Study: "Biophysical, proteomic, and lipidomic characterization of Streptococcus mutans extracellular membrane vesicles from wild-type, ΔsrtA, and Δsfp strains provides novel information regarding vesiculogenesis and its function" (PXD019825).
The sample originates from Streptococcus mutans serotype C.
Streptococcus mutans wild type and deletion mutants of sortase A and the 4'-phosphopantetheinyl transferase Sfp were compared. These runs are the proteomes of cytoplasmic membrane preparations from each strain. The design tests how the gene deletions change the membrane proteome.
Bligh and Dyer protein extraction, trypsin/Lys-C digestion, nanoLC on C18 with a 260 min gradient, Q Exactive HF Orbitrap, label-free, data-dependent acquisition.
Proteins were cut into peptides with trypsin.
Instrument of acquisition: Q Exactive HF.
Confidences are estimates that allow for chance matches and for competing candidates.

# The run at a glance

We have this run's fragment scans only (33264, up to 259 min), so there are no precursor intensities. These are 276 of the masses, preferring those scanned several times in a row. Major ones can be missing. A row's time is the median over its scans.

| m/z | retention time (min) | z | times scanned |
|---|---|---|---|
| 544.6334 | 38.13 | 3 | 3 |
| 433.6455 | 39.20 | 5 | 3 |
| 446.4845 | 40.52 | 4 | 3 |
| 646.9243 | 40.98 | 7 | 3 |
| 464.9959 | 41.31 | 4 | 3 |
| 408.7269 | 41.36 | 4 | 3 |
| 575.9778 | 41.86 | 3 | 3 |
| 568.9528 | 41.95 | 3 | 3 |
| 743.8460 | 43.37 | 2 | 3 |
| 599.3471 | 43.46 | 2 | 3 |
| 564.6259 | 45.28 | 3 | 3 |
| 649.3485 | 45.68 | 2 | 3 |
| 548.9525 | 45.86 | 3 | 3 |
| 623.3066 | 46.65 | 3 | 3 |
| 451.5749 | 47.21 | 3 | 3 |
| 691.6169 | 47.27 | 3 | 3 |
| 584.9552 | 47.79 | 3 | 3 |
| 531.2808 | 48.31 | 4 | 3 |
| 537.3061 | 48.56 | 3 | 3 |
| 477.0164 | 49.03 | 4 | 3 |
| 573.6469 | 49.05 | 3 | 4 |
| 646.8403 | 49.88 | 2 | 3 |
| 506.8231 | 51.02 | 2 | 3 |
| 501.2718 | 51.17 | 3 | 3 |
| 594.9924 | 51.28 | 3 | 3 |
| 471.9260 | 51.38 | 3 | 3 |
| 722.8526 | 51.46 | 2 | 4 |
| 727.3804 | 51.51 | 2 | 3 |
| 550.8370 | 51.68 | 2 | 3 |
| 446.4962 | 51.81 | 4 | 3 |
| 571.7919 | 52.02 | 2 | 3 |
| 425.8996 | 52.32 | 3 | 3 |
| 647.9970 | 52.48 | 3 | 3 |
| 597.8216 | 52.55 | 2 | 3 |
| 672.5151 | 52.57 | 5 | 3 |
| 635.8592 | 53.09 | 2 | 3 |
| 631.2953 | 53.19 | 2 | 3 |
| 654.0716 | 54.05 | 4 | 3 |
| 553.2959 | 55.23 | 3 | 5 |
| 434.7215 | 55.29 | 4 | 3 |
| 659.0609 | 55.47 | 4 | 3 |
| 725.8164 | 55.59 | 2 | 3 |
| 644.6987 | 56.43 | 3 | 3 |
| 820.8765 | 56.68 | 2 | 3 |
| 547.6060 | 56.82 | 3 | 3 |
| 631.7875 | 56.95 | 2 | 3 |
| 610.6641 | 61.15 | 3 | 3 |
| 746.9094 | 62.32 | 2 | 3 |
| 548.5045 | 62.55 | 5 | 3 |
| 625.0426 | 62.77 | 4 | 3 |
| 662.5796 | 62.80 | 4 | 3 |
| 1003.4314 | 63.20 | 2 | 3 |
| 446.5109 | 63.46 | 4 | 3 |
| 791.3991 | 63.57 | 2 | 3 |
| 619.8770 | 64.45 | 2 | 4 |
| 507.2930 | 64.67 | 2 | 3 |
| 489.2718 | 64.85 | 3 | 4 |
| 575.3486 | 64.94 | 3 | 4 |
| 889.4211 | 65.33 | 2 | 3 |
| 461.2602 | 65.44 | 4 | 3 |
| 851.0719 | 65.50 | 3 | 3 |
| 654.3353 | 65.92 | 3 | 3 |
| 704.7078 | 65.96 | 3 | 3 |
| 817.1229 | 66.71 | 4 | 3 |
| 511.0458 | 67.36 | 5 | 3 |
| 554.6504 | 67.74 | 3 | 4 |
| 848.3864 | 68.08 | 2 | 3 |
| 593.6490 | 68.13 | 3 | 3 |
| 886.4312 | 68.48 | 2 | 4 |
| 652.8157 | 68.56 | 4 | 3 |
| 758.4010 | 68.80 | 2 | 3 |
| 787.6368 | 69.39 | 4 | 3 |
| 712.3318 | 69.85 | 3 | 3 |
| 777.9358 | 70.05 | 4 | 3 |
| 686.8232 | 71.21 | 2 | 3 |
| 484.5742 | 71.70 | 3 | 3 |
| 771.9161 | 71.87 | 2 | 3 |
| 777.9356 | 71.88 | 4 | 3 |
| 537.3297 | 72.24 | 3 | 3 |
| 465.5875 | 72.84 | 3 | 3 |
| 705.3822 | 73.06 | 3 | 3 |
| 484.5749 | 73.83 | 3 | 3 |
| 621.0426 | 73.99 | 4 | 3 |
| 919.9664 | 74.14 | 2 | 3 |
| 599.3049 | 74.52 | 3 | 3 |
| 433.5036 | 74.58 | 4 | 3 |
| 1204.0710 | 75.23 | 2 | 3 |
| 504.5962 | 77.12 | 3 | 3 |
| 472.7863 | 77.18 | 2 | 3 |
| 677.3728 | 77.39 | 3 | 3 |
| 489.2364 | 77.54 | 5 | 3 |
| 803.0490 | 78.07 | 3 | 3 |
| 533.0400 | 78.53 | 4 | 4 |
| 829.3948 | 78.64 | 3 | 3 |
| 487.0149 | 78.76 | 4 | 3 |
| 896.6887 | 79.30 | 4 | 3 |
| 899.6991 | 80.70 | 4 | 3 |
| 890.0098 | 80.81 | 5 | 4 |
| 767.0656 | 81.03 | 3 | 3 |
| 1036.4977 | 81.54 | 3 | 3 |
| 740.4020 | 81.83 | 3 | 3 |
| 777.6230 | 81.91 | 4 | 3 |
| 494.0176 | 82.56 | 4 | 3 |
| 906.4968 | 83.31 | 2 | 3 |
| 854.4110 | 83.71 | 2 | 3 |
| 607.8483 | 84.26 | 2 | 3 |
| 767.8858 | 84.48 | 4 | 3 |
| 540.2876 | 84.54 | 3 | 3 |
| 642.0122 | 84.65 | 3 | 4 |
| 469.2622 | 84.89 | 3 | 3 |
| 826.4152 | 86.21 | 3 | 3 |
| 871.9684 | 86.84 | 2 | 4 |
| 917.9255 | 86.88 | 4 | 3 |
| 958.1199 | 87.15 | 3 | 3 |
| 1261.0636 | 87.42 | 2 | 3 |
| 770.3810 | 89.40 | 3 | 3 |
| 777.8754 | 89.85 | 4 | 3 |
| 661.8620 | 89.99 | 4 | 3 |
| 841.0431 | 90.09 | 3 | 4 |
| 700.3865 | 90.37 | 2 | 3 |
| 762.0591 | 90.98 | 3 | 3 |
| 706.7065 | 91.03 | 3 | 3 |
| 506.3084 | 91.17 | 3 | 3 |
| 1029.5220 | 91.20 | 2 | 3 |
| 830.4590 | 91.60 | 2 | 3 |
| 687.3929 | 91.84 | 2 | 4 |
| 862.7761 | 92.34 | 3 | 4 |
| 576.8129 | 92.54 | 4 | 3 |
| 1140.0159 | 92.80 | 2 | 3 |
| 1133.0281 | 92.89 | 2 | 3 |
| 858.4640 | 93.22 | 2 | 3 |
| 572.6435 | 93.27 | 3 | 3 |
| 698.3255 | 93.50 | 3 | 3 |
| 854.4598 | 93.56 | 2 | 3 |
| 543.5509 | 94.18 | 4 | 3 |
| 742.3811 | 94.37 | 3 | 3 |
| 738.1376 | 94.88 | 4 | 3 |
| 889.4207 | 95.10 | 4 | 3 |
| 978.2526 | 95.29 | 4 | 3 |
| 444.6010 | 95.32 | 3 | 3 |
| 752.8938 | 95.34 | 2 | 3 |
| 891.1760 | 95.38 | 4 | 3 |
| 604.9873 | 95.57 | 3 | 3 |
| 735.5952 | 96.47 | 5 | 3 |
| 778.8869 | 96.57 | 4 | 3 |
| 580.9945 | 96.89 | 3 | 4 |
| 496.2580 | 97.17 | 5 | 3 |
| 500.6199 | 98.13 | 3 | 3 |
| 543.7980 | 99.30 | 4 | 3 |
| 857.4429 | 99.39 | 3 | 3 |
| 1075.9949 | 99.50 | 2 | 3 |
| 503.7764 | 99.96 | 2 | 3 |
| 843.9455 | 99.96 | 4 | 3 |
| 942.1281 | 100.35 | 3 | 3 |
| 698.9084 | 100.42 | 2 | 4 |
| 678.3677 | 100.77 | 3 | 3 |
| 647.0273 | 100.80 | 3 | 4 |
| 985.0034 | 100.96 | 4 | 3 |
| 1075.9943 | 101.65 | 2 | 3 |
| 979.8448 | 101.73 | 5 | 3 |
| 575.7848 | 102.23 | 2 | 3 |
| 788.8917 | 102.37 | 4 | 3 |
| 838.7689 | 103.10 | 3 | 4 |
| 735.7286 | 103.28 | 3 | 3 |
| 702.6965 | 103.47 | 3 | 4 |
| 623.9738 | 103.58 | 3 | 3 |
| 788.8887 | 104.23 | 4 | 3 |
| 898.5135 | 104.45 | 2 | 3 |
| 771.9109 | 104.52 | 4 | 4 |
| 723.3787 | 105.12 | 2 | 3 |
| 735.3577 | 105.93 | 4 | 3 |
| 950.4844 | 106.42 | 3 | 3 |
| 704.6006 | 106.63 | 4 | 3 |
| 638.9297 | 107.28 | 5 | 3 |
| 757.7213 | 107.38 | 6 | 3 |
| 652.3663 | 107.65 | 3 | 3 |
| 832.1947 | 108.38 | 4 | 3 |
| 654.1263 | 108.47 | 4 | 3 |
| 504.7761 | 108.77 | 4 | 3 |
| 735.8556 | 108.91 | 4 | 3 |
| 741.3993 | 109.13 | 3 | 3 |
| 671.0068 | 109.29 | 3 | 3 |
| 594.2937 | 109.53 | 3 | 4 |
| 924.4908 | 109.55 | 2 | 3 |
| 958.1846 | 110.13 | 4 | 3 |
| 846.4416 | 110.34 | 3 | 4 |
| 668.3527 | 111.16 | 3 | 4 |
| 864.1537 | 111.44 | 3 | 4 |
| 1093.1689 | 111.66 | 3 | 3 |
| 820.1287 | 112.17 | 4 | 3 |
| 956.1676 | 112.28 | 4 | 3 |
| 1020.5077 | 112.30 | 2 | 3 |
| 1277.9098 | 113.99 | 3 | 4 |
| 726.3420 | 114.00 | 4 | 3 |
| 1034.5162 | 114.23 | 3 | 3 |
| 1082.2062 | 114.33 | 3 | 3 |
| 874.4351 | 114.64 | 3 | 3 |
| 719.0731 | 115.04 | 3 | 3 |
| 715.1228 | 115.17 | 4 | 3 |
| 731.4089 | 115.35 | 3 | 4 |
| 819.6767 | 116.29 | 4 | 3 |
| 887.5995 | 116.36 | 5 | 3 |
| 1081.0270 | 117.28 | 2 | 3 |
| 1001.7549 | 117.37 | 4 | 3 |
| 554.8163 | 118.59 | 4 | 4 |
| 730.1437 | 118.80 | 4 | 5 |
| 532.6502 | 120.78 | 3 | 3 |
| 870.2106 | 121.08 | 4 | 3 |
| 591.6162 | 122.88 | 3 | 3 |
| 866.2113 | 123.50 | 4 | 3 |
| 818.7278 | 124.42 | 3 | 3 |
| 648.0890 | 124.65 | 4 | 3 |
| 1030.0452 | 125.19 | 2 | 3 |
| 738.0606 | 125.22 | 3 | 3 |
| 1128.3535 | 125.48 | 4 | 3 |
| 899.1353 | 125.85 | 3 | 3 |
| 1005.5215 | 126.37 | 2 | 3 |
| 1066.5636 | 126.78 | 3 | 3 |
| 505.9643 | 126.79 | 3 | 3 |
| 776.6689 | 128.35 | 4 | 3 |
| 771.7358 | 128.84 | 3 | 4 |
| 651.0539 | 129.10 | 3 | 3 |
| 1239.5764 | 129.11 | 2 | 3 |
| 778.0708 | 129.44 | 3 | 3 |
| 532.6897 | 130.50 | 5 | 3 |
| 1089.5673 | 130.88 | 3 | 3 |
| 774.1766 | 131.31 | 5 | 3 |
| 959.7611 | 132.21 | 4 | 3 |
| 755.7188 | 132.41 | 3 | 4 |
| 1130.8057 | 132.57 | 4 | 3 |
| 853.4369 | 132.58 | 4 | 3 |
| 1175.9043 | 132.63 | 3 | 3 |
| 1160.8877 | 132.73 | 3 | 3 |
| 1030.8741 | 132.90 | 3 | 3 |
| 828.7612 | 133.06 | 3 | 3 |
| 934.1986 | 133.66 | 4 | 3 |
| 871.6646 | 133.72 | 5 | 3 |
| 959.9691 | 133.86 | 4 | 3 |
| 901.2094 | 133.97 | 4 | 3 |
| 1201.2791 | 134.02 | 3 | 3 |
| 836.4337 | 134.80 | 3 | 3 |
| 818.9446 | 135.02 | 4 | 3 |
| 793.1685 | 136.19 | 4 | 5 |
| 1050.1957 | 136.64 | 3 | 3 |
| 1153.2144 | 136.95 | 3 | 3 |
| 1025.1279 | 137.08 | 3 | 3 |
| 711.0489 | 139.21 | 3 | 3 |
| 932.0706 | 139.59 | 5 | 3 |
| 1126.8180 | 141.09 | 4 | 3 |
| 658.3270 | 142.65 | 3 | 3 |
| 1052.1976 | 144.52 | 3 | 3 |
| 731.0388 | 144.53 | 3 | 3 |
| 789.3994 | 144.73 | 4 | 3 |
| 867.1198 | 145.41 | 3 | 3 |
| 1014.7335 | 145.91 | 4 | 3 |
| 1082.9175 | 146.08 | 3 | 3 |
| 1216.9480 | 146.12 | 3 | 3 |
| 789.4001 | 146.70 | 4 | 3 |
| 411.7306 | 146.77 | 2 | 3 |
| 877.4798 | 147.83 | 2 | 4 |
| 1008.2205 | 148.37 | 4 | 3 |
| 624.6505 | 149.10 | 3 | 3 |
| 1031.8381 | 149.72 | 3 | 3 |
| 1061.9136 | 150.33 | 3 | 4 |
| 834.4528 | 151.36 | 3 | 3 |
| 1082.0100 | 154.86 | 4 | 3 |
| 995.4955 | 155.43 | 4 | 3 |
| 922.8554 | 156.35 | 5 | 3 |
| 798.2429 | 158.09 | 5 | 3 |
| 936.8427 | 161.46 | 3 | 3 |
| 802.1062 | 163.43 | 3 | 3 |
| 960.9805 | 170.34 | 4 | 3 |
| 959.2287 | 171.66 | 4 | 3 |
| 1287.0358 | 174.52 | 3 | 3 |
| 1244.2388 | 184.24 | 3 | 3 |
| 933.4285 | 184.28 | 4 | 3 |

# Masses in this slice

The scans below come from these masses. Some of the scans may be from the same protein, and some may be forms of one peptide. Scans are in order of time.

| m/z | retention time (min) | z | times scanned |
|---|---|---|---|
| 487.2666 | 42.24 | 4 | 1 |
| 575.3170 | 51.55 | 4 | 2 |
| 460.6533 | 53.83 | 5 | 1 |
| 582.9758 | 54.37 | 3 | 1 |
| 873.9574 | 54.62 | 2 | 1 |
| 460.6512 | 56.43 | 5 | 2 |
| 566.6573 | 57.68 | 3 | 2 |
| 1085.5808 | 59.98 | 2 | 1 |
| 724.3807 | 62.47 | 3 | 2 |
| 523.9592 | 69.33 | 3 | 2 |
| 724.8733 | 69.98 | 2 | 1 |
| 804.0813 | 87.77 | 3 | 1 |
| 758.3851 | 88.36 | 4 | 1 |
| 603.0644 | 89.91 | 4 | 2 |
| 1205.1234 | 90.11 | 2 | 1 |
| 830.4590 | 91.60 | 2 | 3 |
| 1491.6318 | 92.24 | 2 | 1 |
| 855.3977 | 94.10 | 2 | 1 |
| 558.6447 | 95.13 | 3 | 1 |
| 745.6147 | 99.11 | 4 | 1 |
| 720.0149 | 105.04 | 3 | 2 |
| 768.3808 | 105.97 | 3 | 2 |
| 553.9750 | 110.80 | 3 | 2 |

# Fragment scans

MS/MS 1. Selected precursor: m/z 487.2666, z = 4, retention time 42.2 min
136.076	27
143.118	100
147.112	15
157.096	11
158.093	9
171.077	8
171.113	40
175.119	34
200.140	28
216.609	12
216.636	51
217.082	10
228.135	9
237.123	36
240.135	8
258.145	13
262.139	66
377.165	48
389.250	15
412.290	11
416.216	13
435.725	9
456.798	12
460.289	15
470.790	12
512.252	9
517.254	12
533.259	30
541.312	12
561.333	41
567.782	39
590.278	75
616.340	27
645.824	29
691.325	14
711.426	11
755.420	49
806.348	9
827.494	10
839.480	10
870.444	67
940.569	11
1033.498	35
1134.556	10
Assignment: AKTDLKVAIVTDTGGVDDK [secure, 99%]
From: BMP family protein (lpp, Q4U3W7)
Fragment ions: 147.11 = y1 | 262.14 = y2 | 377.17 = y3 | 533.26 = y5 | 590.28 = y6 | 691.33 = y7 | 806.35 = y8 | 200.14 = b2 | 416.22 = b4 | 827.49 = b8 | 940.57 = b9 | 470.79 = b9^2 | 412.29 = LKVA internal

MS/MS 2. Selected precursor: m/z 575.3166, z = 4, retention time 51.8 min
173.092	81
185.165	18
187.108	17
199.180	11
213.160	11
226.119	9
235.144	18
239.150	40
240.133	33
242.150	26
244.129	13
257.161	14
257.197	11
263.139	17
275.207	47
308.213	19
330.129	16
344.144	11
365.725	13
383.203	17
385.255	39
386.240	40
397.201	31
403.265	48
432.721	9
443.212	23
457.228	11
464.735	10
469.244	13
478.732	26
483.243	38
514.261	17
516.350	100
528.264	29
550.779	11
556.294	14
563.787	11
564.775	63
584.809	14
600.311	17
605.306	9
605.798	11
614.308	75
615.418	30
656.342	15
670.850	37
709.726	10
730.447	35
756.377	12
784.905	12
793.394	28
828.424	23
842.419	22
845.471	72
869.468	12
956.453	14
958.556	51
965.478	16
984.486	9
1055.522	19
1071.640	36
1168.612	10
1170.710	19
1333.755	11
Assignment: TAADNKNIHYVIIDDVIQKK [secure, 99%]
From: BMP family protein (lpp, Q4U3W7)
Fragment ions: 275.21 = y2 | 403.27 = y3 | 516.35 = y4 | 615.42 = y5 | 308.21 = y5^2 | 730.45 = y6 | 365.73 = y6^2 | 845.47 = y7 | 958.56 = y8 | 1071.64 = y9 | 1170.71 = y10 | 173.09 = b2 | 244.13 = b3 | 828.42 = b8 | 965.48 = b9 | 483.24 = b9^2 | 564.78 = b10^2 | 614.31 = b11^2 | 670.85 = b12^2 | 784.91 = b14^2 | 842.42 = b15^2 | 257.20 = y2-H2O | 385.26 = y3-H2O | 386.24 = y3-NH3 | 226.12 = b3-H2O | 605.31 = b11-H2O^2 | 605.80 = b11-NH3^2 | 185.17 = VI-CO internal | 213.16 = VI internal | 235.14 = YV-CO internal | 242.15 = IQ internal | 257.16 = QK internal | 263.14 = YV internal | 330.13 = DDV internal | 344.14 = IDD internal | 443.21 = IDDV internal | 457.23 = IIDD internal

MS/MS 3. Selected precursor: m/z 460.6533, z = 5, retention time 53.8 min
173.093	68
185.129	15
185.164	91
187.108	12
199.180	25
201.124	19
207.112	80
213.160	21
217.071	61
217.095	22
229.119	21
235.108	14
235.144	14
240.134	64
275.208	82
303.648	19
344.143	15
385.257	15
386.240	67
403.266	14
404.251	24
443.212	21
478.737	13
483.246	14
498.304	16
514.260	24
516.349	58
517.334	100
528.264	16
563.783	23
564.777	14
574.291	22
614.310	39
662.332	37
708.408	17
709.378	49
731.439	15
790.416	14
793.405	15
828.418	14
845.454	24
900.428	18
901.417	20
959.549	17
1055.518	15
Relative to scan 2, this peptide measures about 0.99 Da heavier. Shared peaks include that scan's b2, b8, b9^2, b10^2, b11^2 and y2. Moved by the same mass: scan 2's y3 to 404.25, y4 to 517.33, y6 to 731.44, y8 to 959.55.
Assignment: TAADNKNIHYVIIDDVIQ(deam)KK [favoured, 75%]; alternatively TAADNKNIHYVIIDDVIQKK picked at isotope +1 [outside chance, 15%]
From: BMP family protein (lpp, Q4U3W7)
Fragment ions (top candidate): 275.21 = y2 | 404.25 = y3 | 517.33 = y4 | 731.44 = y6 | 959.55 = y8 | 173.09 = b2 | 828.42 = b8 | 483.25 = b9^2 | 564.78 = b10^2 | 614.31 = b11^2 | 386.24 = y3-H2O | 662.33 = b12-NH3^2 | 344.14 = IDD internal | 443.21 = IDDV internal

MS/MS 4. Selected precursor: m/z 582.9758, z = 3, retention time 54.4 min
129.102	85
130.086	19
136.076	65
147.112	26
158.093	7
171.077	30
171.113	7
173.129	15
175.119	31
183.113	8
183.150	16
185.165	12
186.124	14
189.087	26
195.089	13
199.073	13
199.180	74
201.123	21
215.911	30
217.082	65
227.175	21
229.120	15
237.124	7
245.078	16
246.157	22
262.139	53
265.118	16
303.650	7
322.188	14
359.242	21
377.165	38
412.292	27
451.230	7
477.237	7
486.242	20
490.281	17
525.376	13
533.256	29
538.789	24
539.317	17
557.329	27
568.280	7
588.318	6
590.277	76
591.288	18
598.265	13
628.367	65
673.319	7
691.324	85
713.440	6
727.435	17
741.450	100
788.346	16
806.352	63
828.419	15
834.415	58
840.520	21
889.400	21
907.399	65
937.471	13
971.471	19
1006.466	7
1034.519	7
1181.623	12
Relative to scan 1, this peptide measures about 199.13 Da lighter. Recurring here: scan 1's y1, y2, y3, y5, y6, y7 and y8. Moved by the same mass: scan 1's b4 to 217.08 (b2 here), b8 to 628.37 (b6 here), b9 to 741.45 (b7 here).
Assignment: TDLKVAIVTDTGGVDDK [secure, 99%]
From: BMP family protein (lpp, Q4U3W7)
Fragment ions: 147.11 = y1 | 262.14 = y2 | 377.17 = y3 | 189.09 = y3^2 | 533.26 = y5 | 590.28 = y6 | 691.32 = y7 | 806.35 = y8 | 907.40 = y9 | 1006.47 = y10 | 217.08 = b2 | 557.33 = b5 | 628.37 = b6 | 741.45 = b7 | 840.52 = b8 | 129.10 = y1-H2O | 130.09 = y1-NH3 | 673.32 = y7-H2O | 788.35 = y8-H2O | 199.07 = b2-H2O | 539.32 = b5-H2O | 171.11 = VA internal | 173.13 = VT-CO internal | 183.11 = VT-H2O internal | 201.12 = VT internal | 229.12 = DL internal | 412.29 = LKVA internal

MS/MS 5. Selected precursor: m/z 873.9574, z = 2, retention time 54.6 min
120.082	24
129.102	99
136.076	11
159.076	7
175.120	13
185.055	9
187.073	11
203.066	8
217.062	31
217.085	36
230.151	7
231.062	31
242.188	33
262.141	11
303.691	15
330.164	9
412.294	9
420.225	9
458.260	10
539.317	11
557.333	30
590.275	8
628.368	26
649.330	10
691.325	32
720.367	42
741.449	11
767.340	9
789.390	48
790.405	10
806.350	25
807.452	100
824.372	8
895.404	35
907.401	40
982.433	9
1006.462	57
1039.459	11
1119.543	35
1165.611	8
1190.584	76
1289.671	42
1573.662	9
The same neutral mass as scan 4, at another charge and at about the same time. The peaks in common include scan 4's b6, b7, y2, y6, y7, y8, y9 and y10.
Assignment: TDLKVAIVTDTGGVDDK [secure, 99%]
From: BMP family protein (lpp, Q4U3W7)
Fragment ions: 262.14 = y2 | 590.28 = y6 | 691.33 = y7 | 806.35 = y8 | 907.40 = y9 | 1006.46 = y10 | 1119.54 = y11 | 1190.58 = y12 | 1289.67 = y13 | 217.09 = b2 | 330.16 = b3 | 458.26 = b4 | 557.33 = b5 | 628.37 = b6 | 741.45 = b7 | 129.10 = y1-H2O | 539.32 = b5-H2O | 159.08 = TG internal | 203.07 = DD-CO internal | 231.06 = DD internal | 242.19 = LK internal | 412.29 = LKVA internal

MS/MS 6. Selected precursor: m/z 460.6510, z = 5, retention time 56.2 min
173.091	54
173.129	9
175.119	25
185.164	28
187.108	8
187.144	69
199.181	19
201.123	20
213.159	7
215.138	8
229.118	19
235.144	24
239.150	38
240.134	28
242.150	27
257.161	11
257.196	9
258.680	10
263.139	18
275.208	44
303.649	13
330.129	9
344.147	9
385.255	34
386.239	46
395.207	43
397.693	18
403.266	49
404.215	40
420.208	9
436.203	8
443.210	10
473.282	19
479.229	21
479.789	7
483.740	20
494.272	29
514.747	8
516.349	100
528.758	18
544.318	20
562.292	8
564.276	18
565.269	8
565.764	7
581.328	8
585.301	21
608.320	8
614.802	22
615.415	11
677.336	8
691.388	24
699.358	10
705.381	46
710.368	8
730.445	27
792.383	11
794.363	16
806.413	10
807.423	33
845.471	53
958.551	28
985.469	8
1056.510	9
Assignment: TAADN(deam)KNIHYVIIDDVIQKK [uncertain, 45%]; alternatively TAADNKN(deam)IHYVIIDDVIQKK [uncertain, 45%]
From: BMP family protein (lpp, Q4U3W7)
Fragment ions (top candidate): 275.21 = y2 | 403.27 = y3 | 516.35 = y4 | 258.68 = y4^2 | 615.42 = y5 | 730.45 = y6 | 845.47 = y7 | 958.55 = y8 | 479.79 = y8^2 | 173.09 = b2 | 483.74 = b9^2 | 565.27 = b10^2 | 614.80 = b11^2 | 257.20 = y2-H2O | 385.26 = y3-H2O | 386.24 = y3-NH3 | 330.13 = DDV internal | 344.15 = IDD internal | 443.21 = IDDV internal

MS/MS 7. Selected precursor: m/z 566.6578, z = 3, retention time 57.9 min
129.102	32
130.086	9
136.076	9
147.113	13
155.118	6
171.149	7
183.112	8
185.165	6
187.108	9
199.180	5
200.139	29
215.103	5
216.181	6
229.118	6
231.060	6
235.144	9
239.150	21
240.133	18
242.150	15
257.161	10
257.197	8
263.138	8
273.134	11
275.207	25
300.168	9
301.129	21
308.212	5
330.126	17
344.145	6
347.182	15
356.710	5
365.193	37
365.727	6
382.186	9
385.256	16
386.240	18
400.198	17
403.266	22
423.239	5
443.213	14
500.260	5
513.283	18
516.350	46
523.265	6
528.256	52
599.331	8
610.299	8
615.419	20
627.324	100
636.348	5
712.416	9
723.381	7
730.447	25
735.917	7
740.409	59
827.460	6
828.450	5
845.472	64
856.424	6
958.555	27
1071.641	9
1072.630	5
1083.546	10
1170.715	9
Against scan 2, this peptide measures about 600.29 Da lighter. Shared peaks include scan 2's y5, y5^2, y6, y6^2, y7, y8, y9 and y10. Shifted by that mass: that scan's b9 to 365.19 (b3 here).
Assignment: NIHYVIIDDVIQKK [secure, 99%]
From: BMP family protein (lpp, Q4U3W7)
Fragment ions: 147.11 = y1 | 275.21 = y2 | 403.27 = y3 | 516.35 = y4 | 615.42 = y5 | 308.21 = y5^2 | 730.45 = y6 | 365.73 = y6^2 | 845.47 = y7 | 423.24 = y7^2 | 958.56 = y8 | 1071.64 = y9 | 1170.72 = y10 | 735.92 = y12^2 | 365.19 = b3 | 528.26 = b4 | 627.32 = b5 | 740.41 = b6 | 1083.55 = b9 | 129.10 = y1-H2O | 130.09 = y1-NH3 | 257.20 = y2-H2O | 385.26 = y3-H2O | 386.24 = y3-NH3 | 827.46 = y7-H2O | 828.45 = y7-NH3 | 347.18 = b3-H2O | 610.30 = b5-NH3 | 723.38 = b6-NH3 | 200.14 = a2 | 500.26 = a4 | 599.33 = a5 | 712.42 = a6 | 187.11 = DV-CO internal | 215.10 = DV internal | 229.12 = ID internal | 231.06 = DD internal | 235.14 = YV-CO internal | 242.15 = IQ internal | 257.16 = QK internal | 263.14 = YV internal | 273.13 = HY-CO internal | 301.13 = HY internal | 344.15 = IDD internal | 400.20 = HYV internal | 443.21 = IDDV internal | 513.28 = IHYV internal | 136.08 = imm. Y

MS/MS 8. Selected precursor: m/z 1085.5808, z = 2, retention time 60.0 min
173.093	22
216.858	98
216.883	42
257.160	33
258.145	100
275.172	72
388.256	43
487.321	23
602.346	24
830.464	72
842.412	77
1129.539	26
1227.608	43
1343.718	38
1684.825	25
Compared with scan 2, the neutral mass is about 128.09 Da lighter. The peaks in common include that scan's b2 and b15^2. Moved by the same mass: scan 2's y3 to 275.17 (y2 here), y4 to 388.26 (y3 here), y5 to 487.32 (y4 here), y6 to 602.35 (y5 here), y8 to 830.46 (y7 here).
Assignment: TAADNKNIHYVIIDDVIQK [probable, 90%]
From: BMP family protein (lpp, Q4U3W7)
Fragment ions: 275.17 = y2 | 388.26 = y3 | 487.32 = y4 | 602.35 = y5 | 830.46 = y7 | 173.09 = b2 | 1227.61 = b11 | 842.41 = b15^2 | 257.16 = y2-H2O | 258.15 = y2-NH3

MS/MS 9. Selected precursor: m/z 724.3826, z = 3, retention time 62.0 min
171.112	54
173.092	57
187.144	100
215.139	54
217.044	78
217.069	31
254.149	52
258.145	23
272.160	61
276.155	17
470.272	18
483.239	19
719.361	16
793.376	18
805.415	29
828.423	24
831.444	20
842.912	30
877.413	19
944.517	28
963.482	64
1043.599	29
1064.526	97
Against scan 8, this peptide measures about 0.98 Da heavier. Recurring here: scan 8's b2. Shifted by that mass: that scan's y2 to 276.16, y7 to 831.44.
Assignment: TAADNKNIHYVIIDDVIQ(deam)K [probable, 85%]
From: BMP family protein (lpp, Q4U3W7)
Fragment ions: 276.16 = y2 | 831.44 = y7 | 944.52 = y8 | 1043.60 = y9 | 173.09 = b2 | 828.42 = b8 | 483.24 = b9^2 | 258.15 = y2-H2O | 470.27 = NKNI internal

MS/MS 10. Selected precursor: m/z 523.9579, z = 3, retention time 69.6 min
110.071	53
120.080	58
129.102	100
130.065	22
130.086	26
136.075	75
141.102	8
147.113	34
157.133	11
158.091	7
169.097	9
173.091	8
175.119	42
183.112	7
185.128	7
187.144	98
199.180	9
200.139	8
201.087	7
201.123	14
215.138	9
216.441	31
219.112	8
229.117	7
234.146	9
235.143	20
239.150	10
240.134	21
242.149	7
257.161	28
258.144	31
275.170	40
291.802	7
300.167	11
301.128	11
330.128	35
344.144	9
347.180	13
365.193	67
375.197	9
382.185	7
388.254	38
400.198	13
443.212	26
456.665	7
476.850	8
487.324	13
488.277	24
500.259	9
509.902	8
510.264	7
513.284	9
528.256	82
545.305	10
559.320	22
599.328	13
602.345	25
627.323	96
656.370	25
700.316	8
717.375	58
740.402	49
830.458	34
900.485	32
Against scan 7, the neutral mass is about 128.10 Da lighter. Recurring here: scan 7's b3, b4, b5, b6 and y1. Moved by the same mass: scan 7's y3 to 275.17 (y2 here), y4 to 388.25 (y3 here), y5 to 487.32 (y4 here), y6 to 602.35 (y5 here), y7 to 717.38 (y6 here).
Assignment: NIHYVIIDDVIQK [secure, 99%]
From: BMP family protein (lpp, Q4U3W7)
Fragment ions: 147.11 = y1 | 275.17 = y2 | 388.25 = y3 | 487.32 = y4 | 602.35 = y5 | 717.38 = y6 | 830.46 = y7 | 365.19 = b3 | 528.26 = b4 | 627.32 = b5 | 740.40 = b6 | 129.10 = y1-H2O | 130.09 = y1-NH3 | 257.16 = y2-H2O | 258.14 = y2-NH3 | 347.18 = b3-H2O | 200.14 = a2 | 500.26 = a4 | 599.33 = a5 | 201.12 = ID-CO internal | 229.12 = ID internal | 242.15 = IQ internal | 301.13 = HY internal | 330.13 = DDV internal | 344.14 = IDD internal | 400.20 = HYV internal | 443.21 = IDDV internal | 513.28 = IHYV internal | 110.07 = imm. H | 136.08 = imm. Y

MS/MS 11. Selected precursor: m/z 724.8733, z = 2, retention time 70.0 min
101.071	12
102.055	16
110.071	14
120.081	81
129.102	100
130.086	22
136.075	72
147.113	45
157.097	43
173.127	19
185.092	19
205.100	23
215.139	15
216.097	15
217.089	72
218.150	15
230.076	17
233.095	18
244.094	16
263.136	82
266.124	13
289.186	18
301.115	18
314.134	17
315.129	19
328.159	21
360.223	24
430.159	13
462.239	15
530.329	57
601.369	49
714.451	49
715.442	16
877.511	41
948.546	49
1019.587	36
Assignment: ADNEAAYLAGIAAAK [secure, 99%]
From: BMP family protein (lpp, Q4U3W7)
Fragment ions: 147.11 = y1 | 218.15 = y2 | 289.19 = y3 | 360.22 = y4 | 530.33 = y6 | 601.37 = y7 | 714.45 = y8 | 877.51 = y9 | 948.55 = y10 | 1019.59 = y11 | 301.12 = b3 | 430.16 = b4 | 129.10 = y1-H2O | 130.09 = y1-NH3 | 216.10 = NE-CO internal | 230.08 = DN internal | 244.09 = NE internal | 315.13 = NEA internal | 102.06 = imm. E | 136.08 = imm. Y

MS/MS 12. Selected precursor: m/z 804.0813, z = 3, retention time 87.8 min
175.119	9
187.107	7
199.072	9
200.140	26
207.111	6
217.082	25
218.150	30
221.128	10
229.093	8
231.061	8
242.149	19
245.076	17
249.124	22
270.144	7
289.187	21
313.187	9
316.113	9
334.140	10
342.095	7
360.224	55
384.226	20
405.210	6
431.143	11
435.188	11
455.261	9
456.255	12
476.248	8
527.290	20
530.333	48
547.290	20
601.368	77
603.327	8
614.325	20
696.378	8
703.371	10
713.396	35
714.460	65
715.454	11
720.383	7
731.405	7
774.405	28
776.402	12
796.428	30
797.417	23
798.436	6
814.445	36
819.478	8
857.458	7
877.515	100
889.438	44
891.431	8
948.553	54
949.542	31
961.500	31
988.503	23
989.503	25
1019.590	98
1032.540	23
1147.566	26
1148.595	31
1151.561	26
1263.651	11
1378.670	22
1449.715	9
Relative to scan 11, the neutral mass is about 961.49 Da heavier. Shared peaks include scan 11's y3, y4, y6, y7, y8, y9, y10 and y11.
Assignment: KNNVASVTFADN(deam)EAAYLAGIAAAK [probable, 95%]
From: BMP family protein (lpp, Q4U3W7)
Fragment ions: 218.15 = y2 | 289.19 = y3 | 360.22 = y4 | 530.33 = y6 | 601.37 = y7 | 714.46 = y8 | 877.52 = y9 | 948.55 = y10 | 1019.59 = y11 | 1263.65 = y13 | 1378.67 = y14 | 1449.72 = y15 | 456.26 = b4 | 527.29 = b5 | 614.33 = b6 | 713.40 = b7 | 814.45 = b8 | 961.50 = b9 | 1032.54 = b10 | 1147.57 = b11 | 200.14 = y2-H2O | 696.38 = b7-NH3 | 796.43 = b8-H2O | 797.42 = b8-NH3 | 187.11 = SV internal | 217.08 = N(deam)E-CO internal | 221.13 = TF-CO internal | 229.09 = NN internal | 231.06 = DN(deam) internal | 242.15 = LAG internal | 245.08 = N(deam)E internal | 249.12 = TF internal | 313.19 = AGIA internal | 316.11 = N(deam)EA internal | 334.14 = FAD internal | 405.21 = YLAG internal | 431.14 = ADN(deam)E internal | 435.19 = TFAD internal

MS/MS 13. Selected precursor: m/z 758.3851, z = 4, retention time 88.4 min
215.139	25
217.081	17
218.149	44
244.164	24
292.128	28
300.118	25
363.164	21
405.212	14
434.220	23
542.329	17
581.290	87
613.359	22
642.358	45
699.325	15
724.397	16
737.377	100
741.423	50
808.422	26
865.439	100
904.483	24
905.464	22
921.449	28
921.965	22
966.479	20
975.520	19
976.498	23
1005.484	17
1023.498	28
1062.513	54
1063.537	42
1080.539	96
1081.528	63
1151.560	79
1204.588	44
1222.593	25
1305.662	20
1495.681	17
Assignment: GKTIAAAQYASGADVIYQAAGGTGAGVFSEAK [secure, 99%]
From: BMP family protein (lpp, Q4U3W7)
Fragment ions: 218.15 = y2 | 434.22 = y4 | 581.29 = y5 | 737.38 = y7 | 808.42 = y8 | 865.44 = y9 | 966.48 = y10 | 1023.50 = y11 | 1080.54 = y12 | 1151.56 = y13 | 1222.59 = y14 | 542.33 = b6 | 613.36 = b7 | 741.42 = b8 | 904.48 = b9 | 975.52 = b10 | 1305.66 = b14 | 1005.48 = y11-H2O | 1062.51 = y12-H2O | 1204.59 = y14-H2O | 1495.68 = y16-H2O | 724.40 = b8-NH3 | 215.14 = TI internal | 217.08 = SE internal | 292.13 = QY internal | 363.16 = AQY internal | 405.21 = IYQ internal

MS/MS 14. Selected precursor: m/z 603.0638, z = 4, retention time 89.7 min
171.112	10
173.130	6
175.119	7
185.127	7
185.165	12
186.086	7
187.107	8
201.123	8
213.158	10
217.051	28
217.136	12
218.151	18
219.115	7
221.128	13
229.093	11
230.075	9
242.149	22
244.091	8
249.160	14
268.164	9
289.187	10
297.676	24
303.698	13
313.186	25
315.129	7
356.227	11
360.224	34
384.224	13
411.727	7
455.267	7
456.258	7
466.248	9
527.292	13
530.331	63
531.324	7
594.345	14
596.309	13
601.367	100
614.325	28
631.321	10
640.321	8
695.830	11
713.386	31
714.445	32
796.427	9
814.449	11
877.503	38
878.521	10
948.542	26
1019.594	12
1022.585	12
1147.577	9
Compared with scan 12, the neutral mass is about 1.00 Da lighter. Recurring here: that scan's y3, y4, y6, y7, y8, y9, y10 and y11.
Assignment: KNNVASVTFADNEAAYLAGIAAAK [secure, 99%]
From: BMP family protein (lpp, Q4U3W7)
Fragment ions: 218.15 = y2 | 289.19 = y3 | 360.22 = y4 | 530.33 = y6 | 601.37 = y7 | 714.45 = y8 | 877.50 = y9 | 948.54 = y10 | 1019.59 = y11 | 456.26 = b4 | 527.29 = b5 | 614.33 = b6 | 713.39 = b7 | 814.45 = b8 | 1147.58 = b11 | 631.32 = b12^2 | 695.83 = b13^2 | 201.12 = y2-NH3 | 596.31 = b6-H2O | 796.43 = b8-H2O | 171.11 = VA internal | 185.13 = LA internal | 187.11 = SV internal | 219.12 = FA internal | 229.09 = NN internal | 230.08 = DN internal | 242.15 = LAG internal | 244.09 = NE internal | 313.19 = AGIA internal | 315.13 = NEA internal

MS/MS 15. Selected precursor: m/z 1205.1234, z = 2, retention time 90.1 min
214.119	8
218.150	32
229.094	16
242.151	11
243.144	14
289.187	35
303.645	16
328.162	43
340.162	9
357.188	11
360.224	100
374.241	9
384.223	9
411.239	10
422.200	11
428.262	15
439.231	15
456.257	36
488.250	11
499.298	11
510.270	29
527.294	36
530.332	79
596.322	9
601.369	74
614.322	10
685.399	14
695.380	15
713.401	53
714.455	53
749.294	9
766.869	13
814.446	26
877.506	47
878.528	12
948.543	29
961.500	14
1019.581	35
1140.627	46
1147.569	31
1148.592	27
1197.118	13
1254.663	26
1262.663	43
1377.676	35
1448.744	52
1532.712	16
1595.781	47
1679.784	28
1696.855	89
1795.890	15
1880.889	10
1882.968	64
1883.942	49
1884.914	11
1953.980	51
The same neutral mass as scan 14, in a different charge state and at about the same time. Recurring here: that scan's y3, y4, y6, y7, y8, y9, y10 and y11.
Assignment: KNNVASVTFADNEAAYLAGIAAAK [secure, 99%]
From: BMP family protein (lpp, Q4U3W7)
Fragment ions: 218.15 = y2 | 289.19 = y3 | 360.22 = y4 | 530.33 = y6 | 601.37 = y7 | 714.46 = y8 | 877.51 = y9 | 948.54 = y10 | 1019.58 = y11 | 1262.66 = y13 | 1377.68 = y14 | 1448.74 = y15 | 1595.78 = y16 | 1696.86 = y17 | 1795.89 = y18 | 1882.97 = y19 | 1953.98 = y20 | 243.14 = b2 | 357.19 = b3 | 456.26 = b4 | 527.29 = b5 | 614.32 = b6 | 713.40 = b7 | 814.45 = b8 | 961.50 = b9 | 1147.57 = b11 | 1532.71 = b15 | 766.87 = b15^2 | 340.16 = b3-NH3 | 439.23 = b4-NH3 | 510.27 = b5-NH3 | 596.32 = b6-H2O | 695.38 = b7-H2O | 428.26 = a4 | 499.30 = a5 | 685.40 = a7 | 214.12 = NV internal | 229.09 = NN internal | 242.15 = LAG internal | 328.16 = NNV internal

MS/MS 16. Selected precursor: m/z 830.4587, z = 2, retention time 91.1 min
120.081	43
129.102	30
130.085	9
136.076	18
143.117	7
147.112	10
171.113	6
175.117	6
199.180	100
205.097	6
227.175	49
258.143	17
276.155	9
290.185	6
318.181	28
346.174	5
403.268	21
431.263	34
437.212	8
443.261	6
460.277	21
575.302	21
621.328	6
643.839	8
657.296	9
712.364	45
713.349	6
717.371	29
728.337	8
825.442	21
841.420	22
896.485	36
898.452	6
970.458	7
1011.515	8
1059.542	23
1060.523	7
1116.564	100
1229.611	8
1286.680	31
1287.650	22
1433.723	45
Assignment: LIFGIGYALHDAIEK [secure, 99%]
From: BMP family protein (lpp, Q4U3W7)
Fragment ions: 147.11 = y1 | 276.16 = y2 | 460.28 = y4 | 575.30 = y5 | 712.36 = y6 | 825.44 = y7 | 896.49 = y8 | 1059.54 = y9 | 1116.56 = y10 | 1286.68 = y12 | 643.84 = y12^2 | 1433.72 = y13 | 717.37 = y13^2 | 227.18 = b2 | 431.26 = b4 | 129.10 = y1-H2O | 130.09 = y1-NH3 | 258.14 = y2-H2O | 199.18 = a2 | 403.27 = a4 | 143.12 = GI-CO internal | 171.11 = GI internal | 205.10 = FG internal | 318.18 = IFG internal | 437.21 = ALHD internal | 120.08 = imm. F | 136.08 = imm. Y

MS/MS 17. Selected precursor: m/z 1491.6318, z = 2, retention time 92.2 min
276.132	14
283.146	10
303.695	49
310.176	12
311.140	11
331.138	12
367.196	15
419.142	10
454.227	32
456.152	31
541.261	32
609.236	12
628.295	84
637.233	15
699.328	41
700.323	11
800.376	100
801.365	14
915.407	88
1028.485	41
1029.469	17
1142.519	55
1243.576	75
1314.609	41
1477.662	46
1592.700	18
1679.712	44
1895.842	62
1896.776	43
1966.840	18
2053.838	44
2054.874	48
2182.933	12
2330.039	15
Assignment: GNGFDYFQSASESDYATNLDTASSSGYK [secure, 99%]
From: BMP family protein (lpp, Q4U3W7)
Fragment ions: 310.18 = y2 | 367.20 = y3 | 454.23 = y4 | 541.26 = y5 | 628.30 = y6 | 699.33 = y7 | 800.38 = y8 | 915.41 = y9 | 1028.49 = y10 | 1142.52 = y11 | 1243.58 = y12 | 1314.61 = y13 | 1477.66 = y14 | 1592.70 = y15 | 1966.84 = y19 | 276.13 = FQ internal | 311.14 = YF internal | 419.14 = SESD internal

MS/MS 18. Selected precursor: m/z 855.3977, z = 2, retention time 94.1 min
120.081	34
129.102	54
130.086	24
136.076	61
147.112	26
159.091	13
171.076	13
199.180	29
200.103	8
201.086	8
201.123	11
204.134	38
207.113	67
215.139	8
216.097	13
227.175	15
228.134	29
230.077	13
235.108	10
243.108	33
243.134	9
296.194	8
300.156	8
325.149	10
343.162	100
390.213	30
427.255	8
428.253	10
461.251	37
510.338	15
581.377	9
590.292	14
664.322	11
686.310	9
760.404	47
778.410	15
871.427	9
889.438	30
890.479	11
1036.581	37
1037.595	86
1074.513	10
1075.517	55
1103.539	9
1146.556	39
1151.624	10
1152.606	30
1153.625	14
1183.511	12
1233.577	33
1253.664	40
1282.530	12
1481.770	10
Assignment: SFNQSAWEGLQ(deam)AWGK [secure, 99%]
From: BMP family protein (lpp, Q4U3W7)
Fragment ions: 147.11 = y1 | 204.13 = y2 | 390.21 = y3 | 461.25 = y4 | 590.29 = y5 | 760.40 = y7 | 889.44 = y8 | 1075.52 = y9 | 1146.56 = y10 | 1233.58 = y11 | 235.11 = b2 | 129.10 = y1-H2O | 130.09 = y1-NH3 | 871.43 = y8-H2O | 207.11 = a2 | 300.16 = EGL internal | 120.08 = imm. F | 159.09 = imm. W

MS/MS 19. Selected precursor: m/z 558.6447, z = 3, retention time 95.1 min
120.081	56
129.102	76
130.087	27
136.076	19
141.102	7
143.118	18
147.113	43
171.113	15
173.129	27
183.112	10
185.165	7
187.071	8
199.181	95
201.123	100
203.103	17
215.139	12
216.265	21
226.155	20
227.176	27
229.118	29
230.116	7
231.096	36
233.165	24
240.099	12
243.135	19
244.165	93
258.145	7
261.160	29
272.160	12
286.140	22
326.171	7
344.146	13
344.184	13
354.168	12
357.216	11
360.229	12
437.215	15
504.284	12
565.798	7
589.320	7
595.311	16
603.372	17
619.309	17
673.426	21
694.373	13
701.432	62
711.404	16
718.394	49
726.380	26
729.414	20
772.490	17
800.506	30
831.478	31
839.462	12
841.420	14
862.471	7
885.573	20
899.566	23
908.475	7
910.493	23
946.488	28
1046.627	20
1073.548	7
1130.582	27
Assignment: LIFGIGYALHDAIE(me)K [uncertain, 50%]; alternatively LIFGIGYALHD(me)AIEK [outside chance, 35%]
From: BMP family protein (lpp, Q4U3W7)
Fragment ions (top candidate): 147.11 = y1 | 589.32 = y5 | 726.38 = y6 | 839.46 = y7 | 910.49 = y8 | 1073.55 = y9 | 1130.58 = y10 | 565.80 = y10^2 | 227.18 = b2 | 129.10 = y1-H2O | 130.09 = y1-NH3 | 272.16 = y2-H2O | 199.18 = a2 | 437.22 = ALHD internal | 120.08 = imm. F | 136.08 = imm. Y

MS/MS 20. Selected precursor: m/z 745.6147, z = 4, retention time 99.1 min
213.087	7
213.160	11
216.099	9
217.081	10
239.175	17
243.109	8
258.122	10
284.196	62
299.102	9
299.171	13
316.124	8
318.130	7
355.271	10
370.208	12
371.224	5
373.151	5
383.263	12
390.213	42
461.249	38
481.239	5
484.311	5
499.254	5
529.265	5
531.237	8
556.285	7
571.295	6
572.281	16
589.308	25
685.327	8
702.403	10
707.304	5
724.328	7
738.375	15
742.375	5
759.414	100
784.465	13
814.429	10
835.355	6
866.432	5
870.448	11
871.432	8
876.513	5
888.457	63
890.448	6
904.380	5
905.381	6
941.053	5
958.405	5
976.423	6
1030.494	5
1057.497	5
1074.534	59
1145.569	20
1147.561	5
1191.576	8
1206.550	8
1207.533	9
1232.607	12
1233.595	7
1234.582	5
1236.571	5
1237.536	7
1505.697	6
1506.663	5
Assignment: VAIVTDTGGVDDKSFNQSAWEGLQAWGK [probable, 90%]
From: BMP family protein (lpp, Q4U3W7)
Fragment ions: 390.21 = y3 | 461.25 = y4 | 589.31 = y5 | 759.41 = y7 | 888.46 = y8 | 1074.53 = y9 | 1145.57 = y10 | 1232.61 = y11 | 284.20 = b3 | 383.26 = b4 | 484.31 = b5 | 814.43 = b9 | 572.28 = y5-NH3 | 870.45 = y8-H2O | 871.43 = y8-NH3 | 355.27 = a4 | 213.16 = IV internal | 216.10 = QS internal | 217.08 = TD internal | 243.11 = NQ internal | 258.12 = AW internal | 299.17 = GLQ internal | 318.13 = TDT internal | 370.21 = GLQA internal | 373.15 = WEG internal

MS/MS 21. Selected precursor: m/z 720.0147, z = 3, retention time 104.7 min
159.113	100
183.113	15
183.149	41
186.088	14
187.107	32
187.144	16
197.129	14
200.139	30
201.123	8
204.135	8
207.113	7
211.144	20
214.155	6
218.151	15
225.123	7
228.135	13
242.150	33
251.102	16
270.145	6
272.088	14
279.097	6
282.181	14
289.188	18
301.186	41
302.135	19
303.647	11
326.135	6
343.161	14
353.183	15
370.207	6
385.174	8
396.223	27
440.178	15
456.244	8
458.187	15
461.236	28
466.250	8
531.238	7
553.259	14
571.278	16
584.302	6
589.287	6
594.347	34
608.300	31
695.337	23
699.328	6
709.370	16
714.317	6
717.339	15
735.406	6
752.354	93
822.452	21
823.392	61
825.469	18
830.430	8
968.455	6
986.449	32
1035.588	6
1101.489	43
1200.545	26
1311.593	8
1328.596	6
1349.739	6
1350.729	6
Assignment: SVDSSIQIQVDYAGSFGDAAK [secure, 99%]
From: BMP family protein (lpp, Q4U3W7)
Fragment ions: 218.15 = y2 | 289.19 = y3 | 461.24 = y5 | 608.30 = y6 | 695.34 = y7 | 752.35 = y8 | 823.39 = y9 | 986.45 = y10 | 1101.49 = y11 | 1200.55 = y12 | 1328.60 = y13 | 187.11 = b2 | 302.14 = b3 | 589.29 = b6 | 717.34 = b7 | 830.43 = b8 | 200.14 = y2-H2O | 201.12 = y2-NH3 | 968.46 = y10-H2O | 1311.59 = y13-NH3 | 458.19 = b5-H2O | 571.28 = b6-H2O | 699.33 = b7-H2O | 159.11 = a2 | 214.16 = IQ-CO internal | 228.14 = QV internal | 242.15 = IQ internal | 251.10 = DY-CO internal | 279.10 = DY internal | 343.16 = QVD internal | 370.21 = QIQ internal | 456.24 = IQVD internal

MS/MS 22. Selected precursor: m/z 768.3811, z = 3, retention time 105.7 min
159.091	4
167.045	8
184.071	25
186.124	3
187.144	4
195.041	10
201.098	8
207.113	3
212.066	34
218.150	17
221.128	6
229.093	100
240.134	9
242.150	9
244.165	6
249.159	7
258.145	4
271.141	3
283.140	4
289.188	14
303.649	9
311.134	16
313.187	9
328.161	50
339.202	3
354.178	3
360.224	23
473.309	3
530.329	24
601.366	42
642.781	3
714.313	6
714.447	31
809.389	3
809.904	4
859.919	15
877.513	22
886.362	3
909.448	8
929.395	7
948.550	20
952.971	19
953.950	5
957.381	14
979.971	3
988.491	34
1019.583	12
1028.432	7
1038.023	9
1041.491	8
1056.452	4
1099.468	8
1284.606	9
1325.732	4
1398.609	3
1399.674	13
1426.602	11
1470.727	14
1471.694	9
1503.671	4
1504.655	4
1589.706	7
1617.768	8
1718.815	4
Against scan 14, the neutral mass is about 106.10 Da lighter. The peaks in common include scan 14's y3, y4, y6, y7, y8, y9, y10 and y11.
Assignment: NNVASVTFADNEAAYLAGIAAAK with a sodium ion in place of a proton (+21.982 Da) (unlocalised) [probable, 90%]
From: BMP family protein (lpp, Q4U3W7)
Fragment ions: 218.15 = y2 | 289.19 = y3 | 360.22 = y4 | 473.31 = y5 | 530.33 = y6 | 601.37 = y7 | 714.45 = y8 | 877.51 = y9 | 948.55 = y10 | 1019.58 = y11 | 1399.67 = y14 | 1470.73 = y15 | 1617.77 = y16 | 809.39 = y16^2 | 1718.82 = y17 | 859.92 = y17^2 | 909.45 = y18^2 | 952.97 = y19^2 | 988.49 = y20^2 | 1038.02 = y21^2 | 229.09 = b2 | 328.16 = b3 | 1426.60 = b14 | 1589.71 = b15 | 979.97 = y20-NH3^2 | 212.07 = b2-NH3 | 311.13 = b3-NH3 | 201.10 = a2 | 240.13 = VAS-H2O internal | 242.15 = LAG internal | 258.15 = VAS internal | 313.19 = AGIA internal

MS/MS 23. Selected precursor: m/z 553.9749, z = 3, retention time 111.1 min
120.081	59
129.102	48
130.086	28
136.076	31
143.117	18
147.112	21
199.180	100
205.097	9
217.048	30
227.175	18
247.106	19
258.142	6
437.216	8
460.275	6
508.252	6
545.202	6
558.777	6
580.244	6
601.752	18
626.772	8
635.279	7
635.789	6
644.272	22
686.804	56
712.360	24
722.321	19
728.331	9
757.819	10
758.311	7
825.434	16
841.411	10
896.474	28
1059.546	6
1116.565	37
Same neutral mass as scan 16, at another charge, but 20 min later. The peaks in common include that scan's b2, y1, y4, y6, y7, y8, y9 and y10.
Assignment: LIFGIGYALHDAIEK [secure, 99%]
From: BMP family protein (lpp, Q4U3W7)
Fragment ions: 147.11 = y1 | 460.28 = y4 | 712.36 = y6 | 825.43 = y7 | 896.47 = y8 | 1059.55 = y9 | 1116.57 = y10 | 558.78 = y10^2 | 227.18 = b2 | 129.10 = y1-H2O | 130.09 = y1-NH3 | 258.14 = y2-H2O | 199.18 = a2 | 205.10 = FG internal | 437.22 = ALHD internal | 120.08 = imm. F | 136.08 = imm. Y

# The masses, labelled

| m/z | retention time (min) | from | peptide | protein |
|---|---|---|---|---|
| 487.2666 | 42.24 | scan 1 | AKTDLKVAIVTDTGGVDDK | lpp |
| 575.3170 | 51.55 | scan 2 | TAADNKNIHYVIIDDVIQKK | lpp |
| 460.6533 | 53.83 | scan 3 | TAADNKNIHYVIIDDVIQ(deam)KK (uncertain) | lpp |
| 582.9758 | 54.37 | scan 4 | TDLKVAIVTDTGGVDDK | lpp |
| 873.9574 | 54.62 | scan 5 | TDLKVAIVTDTGGVDDK | lpp |
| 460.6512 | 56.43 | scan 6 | TAADN(deam)KNIHYVIIDDVIQKK (site uncertain) | lpp |
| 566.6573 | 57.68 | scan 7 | NIHYVIIDDVIQKK | lpp |
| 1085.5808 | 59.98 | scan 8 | TAADNKNIHYVIIDDVIQK | lpp |
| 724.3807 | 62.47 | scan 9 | TAADNKNIHYVIIDDVIQ(deam)K | lpp |
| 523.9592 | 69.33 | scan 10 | NIHYVIIDDVIQK | lpp |
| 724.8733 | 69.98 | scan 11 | ADNEAAYLAGIAAAK | lpp |
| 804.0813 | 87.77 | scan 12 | KNNVASVTFADN(deam)EAAYLAGIAAAK | lpp |
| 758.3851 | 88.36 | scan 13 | GKTIAAAQYASGADVIYQAAGGTGAGVFSEAK | lpp |
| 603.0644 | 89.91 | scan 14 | KNNVASVTFADNEAAYLAGIAAAK | lpp |
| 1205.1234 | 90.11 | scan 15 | KNNVASVTFADNEAAYLAGIAAAK | lpp |
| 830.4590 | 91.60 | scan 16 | LIFGIGYALHDAIEK | lpp |
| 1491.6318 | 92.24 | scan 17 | GNGFDYFQSASESDYATNLDTASSSGYK | lpp |
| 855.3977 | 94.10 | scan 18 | SFNQSAWEGLQ(deam)AWGK | lpp |
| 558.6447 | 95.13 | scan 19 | LIFGIGYALHDAIE(me)K (site uncertain) | lpp |
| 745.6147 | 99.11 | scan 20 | VAIVTDTGGVDDKSFNQSAWEGLQAWGK | lpp |
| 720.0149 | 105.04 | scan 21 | SVDSSIQIQVDYAGSFGDAAK | lpp |
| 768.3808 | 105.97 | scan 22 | NNVASVTFADNEAAYLAGIAAAK with a sodium ion in place of a proton (+21.982 Da) (unlocalised) | lpp |
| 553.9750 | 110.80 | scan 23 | LIFGIGYALHDAIEK | lpp |

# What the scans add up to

- Scans 1, 2, 3, 4, 5, 6, 7, 8, 9, 10, 11, 12, 13, 14, 15, 16, 17, 18, 19, 20, 21, 22 and 23: 15 peptides of BMP family protein (lpp, Q4U3W7). These scans cover residues 32-65, 72-157 and 188-240 of its 349 residues.